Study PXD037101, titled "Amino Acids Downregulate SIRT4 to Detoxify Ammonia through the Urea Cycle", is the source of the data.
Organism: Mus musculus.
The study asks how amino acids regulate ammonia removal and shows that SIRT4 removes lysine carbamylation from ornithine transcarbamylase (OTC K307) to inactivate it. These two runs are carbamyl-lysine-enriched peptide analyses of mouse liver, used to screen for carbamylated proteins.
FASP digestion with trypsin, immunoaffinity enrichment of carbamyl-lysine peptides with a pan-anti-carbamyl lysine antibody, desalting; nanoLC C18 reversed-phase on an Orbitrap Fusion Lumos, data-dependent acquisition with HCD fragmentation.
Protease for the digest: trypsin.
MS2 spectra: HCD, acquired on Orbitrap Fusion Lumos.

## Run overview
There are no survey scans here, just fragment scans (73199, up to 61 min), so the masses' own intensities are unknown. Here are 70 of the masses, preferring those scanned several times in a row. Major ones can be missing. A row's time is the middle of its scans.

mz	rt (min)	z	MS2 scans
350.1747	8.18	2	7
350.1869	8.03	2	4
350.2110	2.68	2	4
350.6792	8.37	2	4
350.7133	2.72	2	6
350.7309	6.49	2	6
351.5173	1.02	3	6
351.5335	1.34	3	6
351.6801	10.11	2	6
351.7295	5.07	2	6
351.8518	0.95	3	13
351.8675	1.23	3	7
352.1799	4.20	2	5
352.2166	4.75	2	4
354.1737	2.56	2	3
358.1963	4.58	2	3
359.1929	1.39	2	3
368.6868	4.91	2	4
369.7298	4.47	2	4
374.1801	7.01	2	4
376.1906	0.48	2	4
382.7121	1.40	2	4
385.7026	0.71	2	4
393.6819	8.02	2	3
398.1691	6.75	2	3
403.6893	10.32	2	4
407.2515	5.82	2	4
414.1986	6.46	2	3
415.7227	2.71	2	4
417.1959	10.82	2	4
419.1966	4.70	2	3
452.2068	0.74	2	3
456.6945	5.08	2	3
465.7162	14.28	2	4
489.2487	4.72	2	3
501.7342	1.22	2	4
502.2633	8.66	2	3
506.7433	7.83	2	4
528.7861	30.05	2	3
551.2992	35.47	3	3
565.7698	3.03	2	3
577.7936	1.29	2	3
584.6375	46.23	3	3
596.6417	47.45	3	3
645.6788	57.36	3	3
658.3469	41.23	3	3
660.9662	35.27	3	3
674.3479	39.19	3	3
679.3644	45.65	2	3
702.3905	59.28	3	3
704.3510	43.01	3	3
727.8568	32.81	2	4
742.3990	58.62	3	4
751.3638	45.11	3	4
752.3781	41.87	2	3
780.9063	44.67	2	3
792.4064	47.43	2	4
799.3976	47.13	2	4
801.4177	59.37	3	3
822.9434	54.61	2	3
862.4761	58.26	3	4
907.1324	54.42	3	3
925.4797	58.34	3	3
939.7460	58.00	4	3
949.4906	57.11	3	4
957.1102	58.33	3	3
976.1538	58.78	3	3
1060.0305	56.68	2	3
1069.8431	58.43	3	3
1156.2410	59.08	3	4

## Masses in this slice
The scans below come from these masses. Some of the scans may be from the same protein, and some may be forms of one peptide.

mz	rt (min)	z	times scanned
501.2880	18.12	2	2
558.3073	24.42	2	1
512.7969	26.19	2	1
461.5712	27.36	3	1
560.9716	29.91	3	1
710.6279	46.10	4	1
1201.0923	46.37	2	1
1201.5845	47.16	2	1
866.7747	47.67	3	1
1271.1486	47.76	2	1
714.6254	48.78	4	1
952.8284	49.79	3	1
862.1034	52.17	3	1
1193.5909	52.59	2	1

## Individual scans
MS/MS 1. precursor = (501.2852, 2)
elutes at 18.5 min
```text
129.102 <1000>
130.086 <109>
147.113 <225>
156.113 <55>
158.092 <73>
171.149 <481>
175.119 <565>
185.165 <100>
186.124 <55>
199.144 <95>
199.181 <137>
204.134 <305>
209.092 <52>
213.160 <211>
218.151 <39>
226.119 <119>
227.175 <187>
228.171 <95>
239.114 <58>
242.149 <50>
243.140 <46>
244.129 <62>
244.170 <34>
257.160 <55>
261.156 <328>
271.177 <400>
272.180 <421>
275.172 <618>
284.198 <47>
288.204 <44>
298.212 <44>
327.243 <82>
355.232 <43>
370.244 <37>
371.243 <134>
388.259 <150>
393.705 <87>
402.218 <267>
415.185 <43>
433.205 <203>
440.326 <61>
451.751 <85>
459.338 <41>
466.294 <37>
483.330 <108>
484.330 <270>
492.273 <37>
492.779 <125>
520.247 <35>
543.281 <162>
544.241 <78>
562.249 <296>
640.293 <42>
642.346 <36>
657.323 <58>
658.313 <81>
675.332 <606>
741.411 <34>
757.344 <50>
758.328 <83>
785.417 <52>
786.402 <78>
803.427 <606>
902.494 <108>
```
Fragment annotation:
147.113 y1
261.156 y2
433.205 y4
562.249 y5
675.332 y6
803.427 y7
402.218 y7(2+)
902.494 y8
451.751 y8(2+)
199.144 b2
327.243 b3
440.326 b4
741.411 b7
129.102 y1-18
130.086 y1-17
244.129 y2-17
544.241 y5-18
657.323 y6-18
658.313 y6-17
785.417 y7-18
786.402 y7-17
393.705 y7-17(2+)
171.149 a2
492.273 precursor-18(2+)
492.779 precursor-17(2+)
228.171 internal-VK
415.185 internal-LEGD
Sequence: VVKLEGDNK, 0.99

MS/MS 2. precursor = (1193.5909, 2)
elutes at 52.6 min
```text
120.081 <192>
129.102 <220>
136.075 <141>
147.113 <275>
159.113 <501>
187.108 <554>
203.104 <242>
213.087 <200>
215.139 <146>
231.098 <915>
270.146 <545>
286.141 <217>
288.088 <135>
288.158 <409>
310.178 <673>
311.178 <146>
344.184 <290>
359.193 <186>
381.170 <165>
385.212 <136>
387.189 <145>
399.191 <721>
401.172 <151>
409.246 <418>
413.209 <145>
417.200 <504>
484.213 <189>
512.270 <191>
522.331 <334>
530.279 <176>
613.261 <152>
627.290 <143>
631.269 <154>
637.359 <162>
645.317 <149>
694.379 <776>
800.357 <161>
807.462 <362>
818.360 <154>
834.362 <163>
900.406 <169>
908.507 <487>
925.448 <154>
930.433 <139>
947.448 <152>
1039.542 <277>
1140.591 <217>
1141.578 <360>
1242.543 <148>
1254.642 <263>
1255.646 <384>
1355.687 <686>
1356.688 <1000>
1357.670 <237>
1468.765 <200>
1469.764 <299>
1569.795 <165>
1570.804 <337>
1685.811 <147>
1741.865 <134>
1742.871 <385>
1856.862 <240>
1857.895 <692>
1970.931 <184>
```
Fragment annotation:
147.113 y1
310.178 y2
409.246 y3
522.331 y4
637.359 y5
694.379 y6
807.462 y7
908.507 y8
1039.542 y9
1140.591 y10
1254.642 y11
1355.687 y12
1468.765 y13
1569.795 y14
1741.865 y16
1856.862 y17
187.108 b2
288.158 b3
417.200 b4
530.279 b5
645.317 b6
129.102 y1-18
1141.578 y21-17(2+)
270.146 b3-18
399.191 b4-18
512.270 b5-18
627.290 b6-18
900.406 b9-18
159.113 a2
203.104 internal-TE-28
213.087 internal-TE-18
215.139 internal-TI
231.098 internal-TE
286.141 internal-LN(+0.98)G
344.184 internal-TEL
387.189 internal-GDTI
136.075 Y immonium
1255.646 y11 13C
1356.688 y12 13C
1469.764 y13 13C
Sequence: SVTELN(+0.98)GDTITNTMTLGDIVYK, 0.75 or SVTELNGDTITN(+0.98)TMTLGDIVYK, 0.15

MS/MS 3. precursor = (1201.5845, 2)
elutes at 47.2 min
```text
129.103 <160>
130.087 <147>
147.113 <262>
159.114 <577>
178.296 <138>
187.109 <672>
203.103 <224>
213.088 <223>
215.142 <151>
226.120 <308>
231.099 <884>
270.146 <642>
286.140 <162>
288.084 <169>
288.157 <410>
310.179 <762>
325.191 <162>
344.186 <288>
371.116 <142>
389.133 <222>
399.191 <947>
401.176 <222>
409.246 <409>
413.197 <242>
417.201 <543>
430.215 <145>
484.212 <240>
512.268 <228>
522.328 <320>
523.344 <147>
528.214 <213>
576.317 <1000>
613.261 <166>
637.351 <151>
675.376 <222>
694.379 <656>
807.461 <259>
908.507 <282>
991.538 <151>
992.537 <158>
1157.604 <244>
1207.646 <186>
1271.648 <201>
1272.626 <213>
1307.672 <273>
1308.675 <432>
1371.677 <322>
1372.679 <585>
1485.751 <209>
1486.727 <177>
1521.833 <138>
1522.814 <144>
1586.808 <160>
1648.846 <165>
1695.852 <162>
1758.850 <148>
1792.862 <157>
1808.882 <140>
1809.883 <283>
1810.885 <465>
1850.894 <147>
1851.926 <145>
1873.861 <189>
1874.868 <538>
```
Fragment annotation:
147.113 y1
310.179 y2
409.246 y3
522.328 y4
637.351 y5
694.379 y6
807.461 y7
908.507 y8
1372.679 y12
1485.751 y13
1586.808 y14
1758.850 y16
187.109 b2
288.157 b3
417.201 b4
129.103 y1-18
130.087 y1-17
1308.675 y12-64
1522.814 y14-64
270.146 b3-18
399.191 b4-18
512.268 b5-18
159.114 a2
203.103 internal-TE-28
213.088 internal-TE-18
215.142 internal-TI
231.099 internal-TE
286.140 internal-LGD
344.186 internal-TEL
Sequence: SVTELNGDTITN(+0.98)TM(+15.99)TLGDIVYK, 0.95

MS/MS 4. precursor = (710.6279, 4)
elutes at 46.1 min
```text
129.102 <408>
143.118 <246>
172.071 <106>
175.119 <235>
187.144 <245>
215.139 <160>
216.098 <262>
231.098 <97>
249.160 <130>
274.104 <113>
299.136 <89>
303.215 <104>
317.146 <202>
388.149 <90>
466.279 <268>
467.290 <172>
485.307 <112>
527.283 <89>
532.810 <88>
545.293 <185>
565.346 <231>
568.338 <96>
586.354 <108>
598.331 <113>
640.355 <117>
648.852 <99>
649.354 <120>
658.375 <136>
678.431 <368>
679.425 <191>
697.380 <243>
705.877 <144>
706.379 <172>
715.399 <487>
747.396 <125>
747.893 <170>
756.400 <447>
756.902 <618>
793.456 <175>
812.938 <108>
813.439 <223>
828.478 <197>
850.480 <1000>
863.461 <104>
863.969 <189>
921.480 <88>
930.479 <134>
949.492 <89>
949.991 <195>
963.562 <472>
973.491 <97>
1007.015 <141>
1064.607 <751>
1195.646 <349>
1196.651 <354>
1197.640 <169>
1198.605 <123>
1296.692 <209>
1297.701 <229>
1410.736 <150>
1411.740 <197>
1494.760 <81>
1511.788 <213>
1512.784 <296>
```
Fragment annotation:
175.119 y1
303.215 y2
466.279 y3
565.346 y4
678.431 y5
793.456 y6
850.480 y7
963.562 y8
1064.607 y9
532.810 y9(2+)
1195.646 y10
598.331 y10(2+)
1296.692 y11
648.852 y11(2+)
1410.736 y12
705.877 y12(2+)
1511.788 y13
756.400 y13(2+)
812.938 y14(2+)
863.461 y15(2+)
949.492 y17(2+)
485.307 b5
586.354 b6
715.399 b7
828.478 b8
1494.760 y13-17
747.396 y13-18(2+)
747.893 y13-17(2+)
467.290 b5-18
568.338 b6-18
697.380 b7-18
1198.605 b12-17
1411.740 b14-18
143.118 a2
706.379 precursor-17(4+)
172.071 internal-NG
187.144 internal-TI-28
215.139 internal-TI
216.098 internal-TN
231.098 internal-TE
274.104 internal-GDT
299.136 internal-TNT-18
317.146 internal-TNT
388.149 internal-NGDT
649.354 y11(2+) 13C
756.902 y13(2+) 13C
863.969 y15(2+) 13C
949.991 y17(2+) 13C
1196.651 y10 13C
1297.701 y11 13C
1512.784 y13 13C
Sequence: GIKSVTELNGDTITNTMTLGDIVYKR, 0.99

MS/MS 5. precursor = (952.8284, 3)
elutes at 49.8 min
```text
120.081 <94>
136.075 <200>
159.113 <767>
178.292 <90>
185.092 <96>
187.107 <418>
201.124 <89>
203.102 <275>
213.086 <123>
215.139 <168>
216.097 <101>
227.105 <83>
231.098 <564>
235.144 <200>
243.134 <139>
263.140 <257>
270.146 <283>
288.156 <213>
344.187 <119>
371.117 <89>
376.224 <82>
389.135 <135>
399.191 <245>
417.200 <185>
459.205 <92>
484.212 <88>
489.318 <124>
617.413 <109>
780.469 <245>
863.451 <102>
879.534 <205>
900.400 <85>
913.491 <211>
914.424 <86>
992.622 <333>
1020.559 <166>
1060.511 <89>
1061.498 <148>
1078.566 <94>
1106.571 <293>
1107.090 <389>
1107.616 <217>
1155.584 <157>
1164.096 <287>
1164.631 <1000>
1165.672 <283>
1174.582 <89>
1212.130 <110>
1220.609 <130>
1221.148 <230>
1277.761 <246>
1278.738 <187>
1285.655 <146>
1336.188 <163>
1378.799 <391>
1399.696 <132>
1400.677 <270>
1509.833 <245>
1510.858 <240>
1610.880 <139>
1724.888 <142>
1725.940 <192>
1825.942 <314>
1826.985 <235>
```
Relative to scan 3, the neutral mass is about 454.31 Da heavier. Recurring here: scan 3's b2, b3 and b4.
Fragment annotation:
489.318 y4
617.413 y5
780.469 y6
879.534 y7
992.622 y8
1277.761 y11
1378.799 y12
1509.833 y13
1610.880 y14
913.491 y16(2+)
1020.559 y18(2+)
1106.571 y20(2+)
1164.096 y21(2+)
187.107 b2
288.156 b3
417.200 b4
1155.584 y21-17(2+)
1212.130 y22-17(2+)
270.146 b3-18
399.191 b4-18
900.400 b9-18
159.113 a2
201.124 internal-VT
203.102 internal-TE-28
213.086 internal-TE-18
215.139 internal-TI
216.097 internal-TN
231.098 internal-TE
235.144 internal-VY-28
243.134 internal-EL
263.140 internal-VY
376.224 internal-IVY
459.205 internal-TELN(+0.98)
136.075 Y immonium
Sequence: SVTELN(+0.98)GDTITNTMTLGDIVYKRVSK, 0.80 or SVTELNGDTITN(+0.98)TMTLGDIVYKRVSK, 0.10

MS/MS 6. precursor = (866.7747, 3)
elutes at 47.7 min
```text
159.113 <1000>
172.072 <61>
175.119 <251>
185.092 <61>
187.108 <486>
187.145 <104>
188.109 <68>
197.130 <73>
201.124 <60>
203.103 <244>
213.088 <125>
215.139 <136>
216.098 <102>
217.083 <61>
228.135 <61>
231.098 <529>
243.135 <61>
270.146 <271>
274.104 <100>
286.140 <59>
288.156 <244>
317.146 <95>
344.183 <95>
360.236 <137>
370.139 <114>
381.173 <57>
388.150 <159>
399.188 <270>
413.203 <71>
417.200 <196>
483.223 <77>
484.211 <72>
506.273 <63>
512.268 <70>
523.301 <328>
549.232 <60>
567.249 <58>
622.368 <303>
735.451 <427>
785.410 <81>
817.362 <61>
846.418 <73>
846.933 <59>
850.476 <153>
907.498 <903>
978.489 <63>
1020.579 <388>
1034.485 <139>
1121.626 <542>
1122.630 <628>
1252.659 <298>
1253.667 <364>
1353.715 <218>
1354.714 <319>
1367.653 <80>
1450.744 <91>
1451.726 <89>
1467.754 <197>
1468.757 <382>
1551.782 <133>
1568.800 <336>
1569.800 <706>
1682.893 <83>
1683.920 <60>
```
Relative to scan 3, this peptide measures about 196.15 Da heavier. The peaks in common include scan 3's b2, b3 and b4. Moved by the same mass: that scan's y12 to 1568.800 (y13 here).
Fragment annotation:
175.119 y1
360.236 y2
523.301 y3
622.368 y4
735.451 y5
850.476 y6
907.498 y7
1020.579 y8
1121.626 y9
1252.659 y10
1353.715 y11
1467.754 y12
1568.800 y13
187.108 b2
288.156 b3
417.200 b4
506.273 y3-17
1450.744 y12-17
1551.782 y13-17
270.146 b3-18
399.188 b4-18
512.268 b5-18
159.113 a2
172.072 internal-NG
187.145 internal-TI-28
197.130 internal-TI-18
201.124 internal-VT
203.103 internal-TE-28
213.088 internal-TE-18
215.139 internal-TI
216.098 internal-TN
217.083 internal-DT
228.135 internal-LN
231.098 internal-TE
243.135 internal-EL
274.104 internal-GDT
286.140 internal-LGD
317.146 internal-TNT
344.183 internal-TEL
188.109 b2 13C
1122.630 y9 13C
1253.667 y10 13C
1354.714 y11 13C
Sequence: SVTELNGDTITNTMTLGDIVYK(+57.02)R, 0.90

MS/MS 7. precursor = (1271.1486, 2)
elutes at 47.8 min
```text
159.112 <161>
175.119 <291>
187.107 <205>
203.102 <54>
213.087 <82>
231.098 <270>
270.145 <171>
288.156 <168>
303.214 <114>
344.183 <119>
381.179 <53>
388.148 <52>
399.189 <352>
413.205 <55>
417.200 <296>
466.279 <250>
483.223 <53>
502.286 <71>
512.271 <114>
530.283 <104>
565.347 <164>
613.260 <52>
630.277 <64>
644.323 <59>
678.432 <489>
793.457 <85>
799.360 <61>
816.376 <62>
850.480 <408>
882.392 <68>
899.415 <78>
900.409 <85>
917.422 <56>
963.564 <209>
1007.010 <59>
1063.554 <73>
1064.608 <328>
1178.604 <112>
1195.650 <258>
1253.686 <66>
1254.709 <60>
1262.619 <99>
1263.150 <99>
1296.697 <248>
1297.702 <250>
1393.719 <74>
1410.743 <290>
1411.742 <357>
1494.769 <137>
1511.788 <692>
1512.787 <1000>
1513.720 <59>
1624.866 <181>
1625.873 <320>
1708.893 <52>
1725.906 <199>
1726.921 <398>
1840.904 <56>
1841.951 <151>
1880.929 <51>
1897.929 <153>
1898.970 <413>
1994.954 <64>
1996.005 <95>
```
Against scan 6, the neutral mass is about 57.02 Da lighter. Shared peaks include scan 6's b2, b3, b4 and y1. Shifted by that mass: scan 6's y2 to 303.214, y3 to 466.279, y4 to 565.347, y5 to 678.432, y6 to 793.457.
Fragment annotation:
175.119 y1
303.214 y2
466.279 y3
565.347 y4
678.432 y5
793.457 y6
850.480 y7
963.564 y8
1064.608 y9
1195.650 y10
1296.697 y11
1410.743 y12
1511.788 y13
1624.866 y14
1725.906 y15
187.107 b2
288.156 b3
417.200 b4
530.283 b5
644.323 b6
816.376 b8
917.422 b9
1393.719 y12-17
1494.769 y13-17
1708.893 y15-17
1880.929 y17-17
270.145 b3-18
399.189 b4-18
512.271 b5-18
899.415 b9-18
159.112 a2
502.286 a5
203.102 internal-TE-28
213.087 internal-TE-18
231.098 internal-TE
344.183 internal-TEL
388.148 internal-NGDT
1297.702 y11 13C
1411.742 y12 13C
1512.787 y13 13C
1625.873 y14 13C
1726.921 y15 13C
Sequence: SVTELNGDTITNTMTLGDIVYKR, 0.99

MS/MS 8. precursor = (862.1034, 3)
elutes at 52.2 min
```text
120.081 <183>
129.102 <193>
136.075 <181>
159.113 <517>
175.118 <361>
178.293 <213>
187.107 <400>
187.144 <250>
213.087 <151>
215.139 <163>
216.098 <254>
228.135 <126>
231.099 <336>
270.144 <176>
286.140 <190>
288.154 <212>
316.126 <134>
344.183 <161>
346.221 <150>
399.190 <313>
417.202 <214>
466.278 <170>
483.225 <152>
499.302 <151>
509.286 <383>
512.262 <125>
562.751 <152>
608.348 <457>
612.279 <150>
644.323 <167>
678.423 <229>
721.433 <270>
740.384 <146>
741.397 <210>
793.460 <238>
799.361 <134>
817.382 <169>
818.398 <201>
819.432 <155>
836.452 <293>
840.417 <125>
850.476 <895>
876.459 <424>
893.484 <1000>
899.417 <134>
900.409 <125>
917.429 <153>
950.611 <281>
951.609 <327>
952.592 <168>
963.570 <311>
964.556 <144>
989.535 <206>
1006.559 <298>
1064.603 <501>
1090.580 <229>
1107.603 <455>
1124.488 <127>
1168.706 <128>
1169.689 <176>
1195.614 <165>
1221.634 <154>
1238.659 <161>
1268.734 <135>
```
Compared with scan 6, the neutral mass is about 14.01 Da lighter. Shared peaks include scan 6's b2, b3, b4 and y1. Moved by the same mass: scan 6's y2 to 346.221, y3 to 509.286, y4 to 608.348, y5 to 721.433, y6 to 836.452.
Fragment annotation:
175.118 y1
346.221 y2
509.286 y3
608.348 y4
721.433 y5
836.452 y6
893.484 y7
1006.559 y8
1107.603 y9
1238.659 y10
187.107 b2
288.154 b3
417.202 b4
644.323 b6
917.429 b9
819.432 y6-17
876.459 y7-17
989.535 y8-17
1090.580 y9-17
1221.634 y10-17
270.144 b3-18
399.190 b4-18
512.262 b5-18
799.361 b8-17
899.417 b9-18
900.409 b9-17
159.113 a2
187.144 internal-TI-28
213.087 internal-TE-18
215.139 internal-TI
216.098 internal-TN
228.135 internal-LN
231.099 internal-TE
286.140 internal-LGD
344.183 internal-TEL
136.075 Y immonium
Sequence: SVTELNGDTITNTMTLGDIVYK(+43.01)R, 0.90

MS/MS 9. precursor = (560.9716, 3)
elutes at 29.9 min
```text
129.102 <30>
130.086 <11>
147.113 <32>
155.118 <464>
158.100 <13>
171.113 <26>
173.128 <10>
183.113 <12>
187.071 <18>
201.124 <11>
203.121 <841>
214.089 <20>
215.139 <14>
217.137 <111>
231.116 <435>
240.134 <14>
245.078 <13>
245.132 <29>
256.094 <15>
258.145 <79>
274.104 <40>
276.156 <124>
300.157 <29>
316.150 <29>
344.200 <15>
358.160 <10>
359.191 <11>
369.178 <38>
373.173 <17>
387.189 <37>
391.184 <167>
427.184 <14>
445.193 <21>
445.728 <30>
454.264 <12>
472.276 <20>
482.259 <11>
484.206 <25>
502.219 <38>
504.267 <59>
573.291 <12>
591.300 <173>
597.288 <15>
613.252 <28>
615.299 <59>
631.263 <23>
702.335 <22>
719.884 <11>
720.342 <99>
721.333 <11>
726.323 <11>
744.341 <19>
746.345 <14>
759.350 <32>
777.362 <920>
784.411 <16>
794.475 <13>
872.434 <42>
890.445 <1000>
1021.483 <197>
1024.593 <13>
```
Fragment annotation:
147.113 y1
794.475 y7
1024.593 y9
719.884 y13(2+)
784.411 y14(2+)
300.157 b3
129.102 y1-18
130.086 y1-17
215.139 a2
Sequence: LEGDNKMVTTFKGIK, 0.90
Likely co-fragmented peptide: VMIGESIDEK [z=2] - b2 231.116, y2 276.156, b3 344.200, y3 391.184, y4 504.267, y5 591.300, y6 720.342, y7 777.362, y8 890.445, y9 1021.483

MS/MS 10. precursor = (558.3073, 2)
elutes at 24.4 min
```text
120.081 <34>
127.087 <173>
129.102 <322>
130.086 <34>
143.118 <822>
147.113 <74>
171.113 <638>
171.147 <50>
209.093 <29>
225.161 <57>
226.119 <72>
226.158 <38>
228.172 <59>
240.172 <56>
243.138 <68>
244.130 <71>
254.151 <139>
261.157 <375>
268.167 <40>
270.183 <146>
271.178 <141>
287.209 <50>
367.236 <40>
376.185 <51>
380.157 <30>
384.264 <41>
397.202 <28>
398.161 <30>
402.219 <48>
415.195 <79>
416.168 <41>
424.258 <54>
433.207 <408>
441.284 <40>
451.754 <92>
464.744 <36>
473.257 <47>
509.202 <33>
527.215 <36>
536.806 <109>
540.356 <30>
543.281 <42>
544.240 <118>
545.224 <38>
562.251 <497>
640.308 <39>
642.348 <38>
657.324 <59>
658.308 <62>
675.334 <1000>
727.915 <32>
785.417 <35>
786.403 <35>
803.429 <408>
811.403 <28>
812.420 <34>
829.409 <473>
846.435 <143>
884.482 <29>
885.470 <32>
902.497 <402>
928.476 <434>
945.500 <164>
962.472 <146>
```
Relative to scan 1, the neutral mass is about 114.04 Da heavier. Shared peaks include scan 1's y1, y2, y4, y5 and y6. Shifted by that mass: scan 1's b3 to 441.284 (b4 here).
Fragment annotation:
147.113 y1
261.157 y2
376.185 y3
433.207 y4
562.251 y5
675.334 y6
846.435 y7
945.500 y8
473.257 y8(2+)
171.113 b2
270.183 b3
441.284 b4
129.102 y1-18
130.086 y1-17
244.130 y2-17
415.195 y4-18
544.240 y5-18
545.224 y5-17
657.324 y6-18
658.308 y6-17
829.409 y7-17
928.476 y8-17
464.744 y8-17(2+)
424.258 b4-17
143.118 a2
271.178 internal-VK(+43.01)
384.264 internal-VK(+43.01)L
Sequence: AVVK(+43.01)LEGDNK, 0.90

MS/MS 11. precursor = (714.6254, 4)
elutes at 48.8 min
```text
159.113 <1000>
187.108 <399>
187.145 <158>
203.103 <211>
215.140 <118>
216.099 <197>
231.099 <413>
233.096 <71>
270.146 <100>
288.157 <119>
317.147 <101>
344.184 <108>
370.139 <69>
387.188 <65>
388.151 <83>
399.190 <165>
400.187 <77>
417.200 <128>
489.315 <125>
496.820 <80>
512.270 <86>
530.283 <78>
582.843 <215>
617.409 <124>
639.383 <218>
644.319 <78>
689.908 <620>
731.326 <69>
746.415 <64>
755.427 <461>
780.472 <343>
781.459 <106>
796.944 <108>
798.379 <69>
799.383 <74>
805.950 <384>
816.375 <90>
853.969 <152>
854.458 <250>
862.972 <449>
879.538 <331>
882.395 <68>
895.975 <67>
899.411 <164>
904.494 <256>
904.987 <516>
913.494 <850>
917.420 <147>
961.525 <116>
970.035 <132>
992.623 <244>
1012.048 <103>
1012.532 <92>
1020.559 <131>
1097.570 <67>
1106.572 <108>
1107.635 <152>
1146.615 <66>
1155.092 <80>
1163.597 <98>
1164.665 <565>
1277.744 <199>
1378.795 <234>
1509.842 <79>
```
Compared with scan 6, this peptide measures about 257.17 Da heavier. Recurring here: scan 6's b2, b3 and b4. Moved by the same mass: scan 6's y2 to 617.409 (y5 here), y3 to 780.472 (y6 here), y4 to 879.538 (y7 here), y5 to 992.623 (y8 here), y6 to 1107.635 (y9 here).
Fragment annotation:
489.315 y4
617.409 y5
780.472 y6
879.538 y7
992.623 y8
496.820 y8(2+)
1107.635 y9
1164.665 y10
582.843 y10(2+)
1277.744 y11
639.383 y11(2+)
1378.795 y12
689.908 y12(2+)
1509.842 y13
755.427 y13(2+)
805.950 y14(2+)
862.972 y15(2+)
913.494 y16(2+)
970.035 y17(2+)
1020.559 y18(2+)
1106.572 y20(2+)
1163.597 y21(2+)
187.108 b2
288.157 b3
417.200 b4
530.283 b5
644.319 b6
816.375 b8
917.420 b9
746.415 y13-18(2+)
796.944 y14-18(2+)
853.969 y15-18(2+)
854.458 y15-17(2+)
904.494 y16-18(2+)
904.987 y16-17(2+)
961.525 y17-17(2+)
1012.048 y18-17(2+)
1097.570 y20-18(2+)
1155.092 y21-17(2+)
270.146 b3-18
399.190 b4-18
512.270 b5-18
899.411 b9-18
159.113 a2
187.145 internal-TI-28
203.103 internal-TE-28
215.140 internal-TI
216.099 internal-TN
231.099 internal-TE
233.096 internal-TM
317.147 internal-TNT
344.184 internal-TEL
387.188 internal-GDTI
Sequence: SVTELNGDTITNTMTLGDIVYKRVSK, 0.99

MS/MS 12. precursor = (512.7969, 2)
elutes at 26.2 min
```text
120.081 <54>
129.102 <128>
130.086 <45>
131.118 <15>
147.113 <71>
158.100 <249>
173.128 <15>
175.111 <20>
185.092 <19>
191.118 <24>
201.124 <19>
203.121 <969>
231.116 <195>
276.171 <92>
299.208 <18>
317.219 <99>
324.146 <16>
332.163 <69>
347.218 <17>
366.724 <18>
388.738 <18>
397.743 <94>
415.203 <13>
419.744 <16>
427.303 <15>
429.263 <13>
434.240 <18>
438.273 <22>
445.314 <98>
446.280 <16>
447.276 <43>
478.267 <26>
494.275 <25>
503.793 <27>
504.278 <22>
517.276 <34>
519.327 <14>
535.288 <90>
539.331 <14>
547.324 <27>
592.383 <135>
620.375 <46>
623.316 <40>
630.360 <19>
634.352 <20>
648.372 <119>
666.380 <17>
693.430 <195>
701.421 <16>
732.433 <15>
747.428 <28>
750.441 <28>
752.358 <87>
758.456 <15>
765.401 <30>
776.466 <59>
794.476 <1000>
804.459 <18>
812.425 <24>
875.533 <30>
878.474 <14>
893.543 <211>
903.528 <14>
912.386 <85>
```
Fragment annotation:
147.113 y1
317.219 y3
445.314 y4
592.383 y5
693.430 y6
347.218 y6(2+)
794.476 y7
397.743 y7(2+)
893.543 y8
447.276 y8(2+)
231.116 b2
332.163 b3
765.401 b7
878.474 b8
129.102 y1-18
130.086 y1-17
299.208 y3-18
427.303 y4-18
776.466 y7-18
388.738 y7-18(2+)
875.533 y8-18
438.273 y8-18(2+)
415.203 b4-18
203.121 a2
503.793 precursor-18(2+)
504.278 precursor-17(2+)
173.128 internal-VT-28
201.124 internal-VT
276.171 internal-FK
434.240 internal-TFKG
446.280 internal-FKGI
478.267 internal-TTFK
120.081 F immonium
Sequence: MVTTFKGIK, 0.99
Likely co-fragmented peptide: IC(+57.02)EEAFTR [z=2] - y4 494.275, y5 623.316, y6 752.358, y7 912.386

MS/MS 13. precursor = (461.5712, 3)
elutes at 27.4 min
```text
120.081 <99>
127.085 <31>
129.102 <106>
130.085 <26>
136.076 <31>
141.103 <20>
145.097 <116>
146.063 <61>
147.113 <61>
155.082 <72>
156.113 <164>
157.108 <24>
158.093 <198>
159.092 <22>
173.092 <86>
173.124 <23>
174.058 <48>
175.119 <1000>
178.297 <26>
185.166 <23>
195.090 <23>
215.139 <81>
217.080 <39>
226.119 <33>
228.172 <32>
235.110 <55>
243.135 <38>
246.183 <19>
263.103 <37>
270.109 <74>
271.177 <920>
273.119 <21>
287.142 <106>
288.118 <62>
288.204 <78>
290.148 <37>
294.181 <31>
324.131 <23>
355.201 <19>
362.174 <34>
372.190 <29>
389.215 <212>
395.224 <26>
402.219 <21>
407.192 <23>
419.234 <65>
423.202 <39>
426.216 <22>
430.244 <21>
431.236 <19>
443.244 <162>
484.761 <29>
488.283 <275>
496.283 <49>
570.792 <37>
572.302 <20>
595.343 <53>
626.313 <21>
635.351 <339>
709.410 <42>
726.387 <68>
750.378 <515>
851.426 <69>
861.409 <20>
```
Against scan 9, the neutral mass is about 298.20 Da lighter. The peaks in common include scan 9's y1. Moved by the same mass, divided by the ion's charge: scan 9's y7 to 496.283 (y4 here), y9 to 726.387 (y6 here), y13(2+) to 570.792 (y10(2+) here).
Fragment annotation:
147.113 y1
294.181 y2
395.224 y3
496.283 y4
595.343 y5
726.387 y6
484.761 y8(2+)
570.792 y10(2+)
243.135 b2
129.102 y1-18
130.085 y1-17
419.234 y7-17(2+)
626.313 y11-18(2+)
215.139 a2
120.081 F immonium
Sequence: LEGDNKMVTTFK, 0.90
Likely co-fragmented peptide: ATDFVVDR [z=2] - b2 173.092, y1 175.119, b3 288.118, y2 290.148, y3 389.215, y4 488.283, y5 635.351, y6 750.378, y7 851.426

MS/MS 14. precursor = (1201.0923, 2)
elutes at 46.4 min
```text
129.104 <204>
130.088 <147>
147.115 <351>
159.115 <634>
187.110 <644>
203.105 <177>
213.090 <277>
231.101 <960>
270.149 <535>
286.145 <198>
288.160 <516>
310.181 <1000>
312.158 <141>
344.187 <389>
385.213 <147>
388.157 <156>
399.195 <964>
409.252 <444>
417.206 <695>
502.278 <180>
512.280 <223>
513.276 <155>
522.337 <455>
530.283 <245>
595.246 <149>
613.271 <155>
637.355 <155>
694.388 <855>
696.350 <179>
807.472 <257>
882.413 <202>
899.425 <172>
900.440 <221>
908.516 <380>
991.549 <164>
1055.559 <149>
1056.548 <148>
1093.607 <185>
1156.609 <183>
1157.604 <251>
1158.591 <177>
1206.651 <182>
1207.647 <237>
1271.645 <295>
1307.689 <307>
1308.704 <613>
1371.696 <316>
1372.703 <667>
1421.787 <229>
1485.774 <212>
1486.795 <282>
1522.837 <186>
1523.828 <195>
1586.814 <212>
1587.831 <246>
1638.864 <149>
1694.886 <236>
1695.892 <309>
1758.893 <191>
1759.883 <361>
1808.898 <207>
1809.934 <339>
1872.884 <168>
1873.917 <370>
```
Against scan 3, the neutral mass is about 0.98 Da lighter. The peaks in common include that scan's b4, y1, y2, y3, y4, y6, y7 and y8. Moved by the same mass: that scan's y12 to 1371.696.
Fragment annotation:
147.115 y1
310.181 y2
409.252 y3
522.337 y4
694.388 y6
807.472 y7
908.516 y8
1055.559 y9
1156.609 y10
1371.696 y12
1157.604 y21(2+)
187.110 b2
288.160 b3
417.206 b4
530.283 b5
129.104 y1-18
130.088 y1-17
1206.651 y11-64
270.149 b3-18
399.195 b4-18
512.280 b5-18
899.425 b9-18
159.115 a2
203.105 internal-TE-28
213.090 internal-TE-18
231.101 internal-TE
286.145 internal-LGD
344.187 internal-TEL
385.213 internal-GDIV
1207.647 y11-64 13C
Sequence: SVTELNGDTITNTM(+15.99)TLGDIVYK, 0.99

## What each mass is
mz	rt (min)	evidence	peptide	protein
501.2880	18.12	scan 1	VVKLEGDNK	Fabp1
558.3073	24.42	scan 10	AVVK(+43.01)LEGDNK	Fabp1
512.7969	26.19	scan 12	MVTTFKGIK	Fabp1
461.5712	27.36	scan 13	LEGDNKMVTTFK	Fabp1
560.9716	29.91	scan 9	LEGDNKMVTTFKGIK	Fabp1
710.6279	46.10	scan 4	GIKSVTELNGDTITNTMTLGDIVYKR	Fabp1
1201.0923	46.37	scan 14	SVTELNGDTITNTM(+15.99)TLGDIVYK	Fabp1
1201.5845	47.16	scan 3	SVTELNGDTITN(+0.98)TM(+15.99)TLGDIVYK	Fabp1
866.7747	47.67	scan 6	SVTELNGDTITNTMTLGDIVYK(+57.02)R	Fabp1
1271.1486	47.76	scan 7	SVTELNGDTITNTMTLGDIVYKR	Fabp1
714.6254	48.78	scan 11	SVTELNGDTITNTMTLGDIVYKRVSK	Fabp1
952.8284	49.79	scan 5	SVTELN(+0.98)GDTITNTMTLGDIVYKRVSK (site uncertain)	Fabp1
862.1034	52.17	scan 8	SVTELNGDTITNTMTLGDIVYK(+43.01)R	Fabp1
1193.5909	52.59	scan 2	SVTELN(+0.98)GDTITNTMTLGDIVYK (site uncertain)	Fabp1

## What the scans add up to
- Scans 1, 2, 3, 4, 5, 6, 7, 8, 9, 10, 11, 12, 13 and 14: 9 peptides of Fatty acid-binding protein, liver (Fabp1, P12710). These scans cover residues 81-125 of its 127 residues.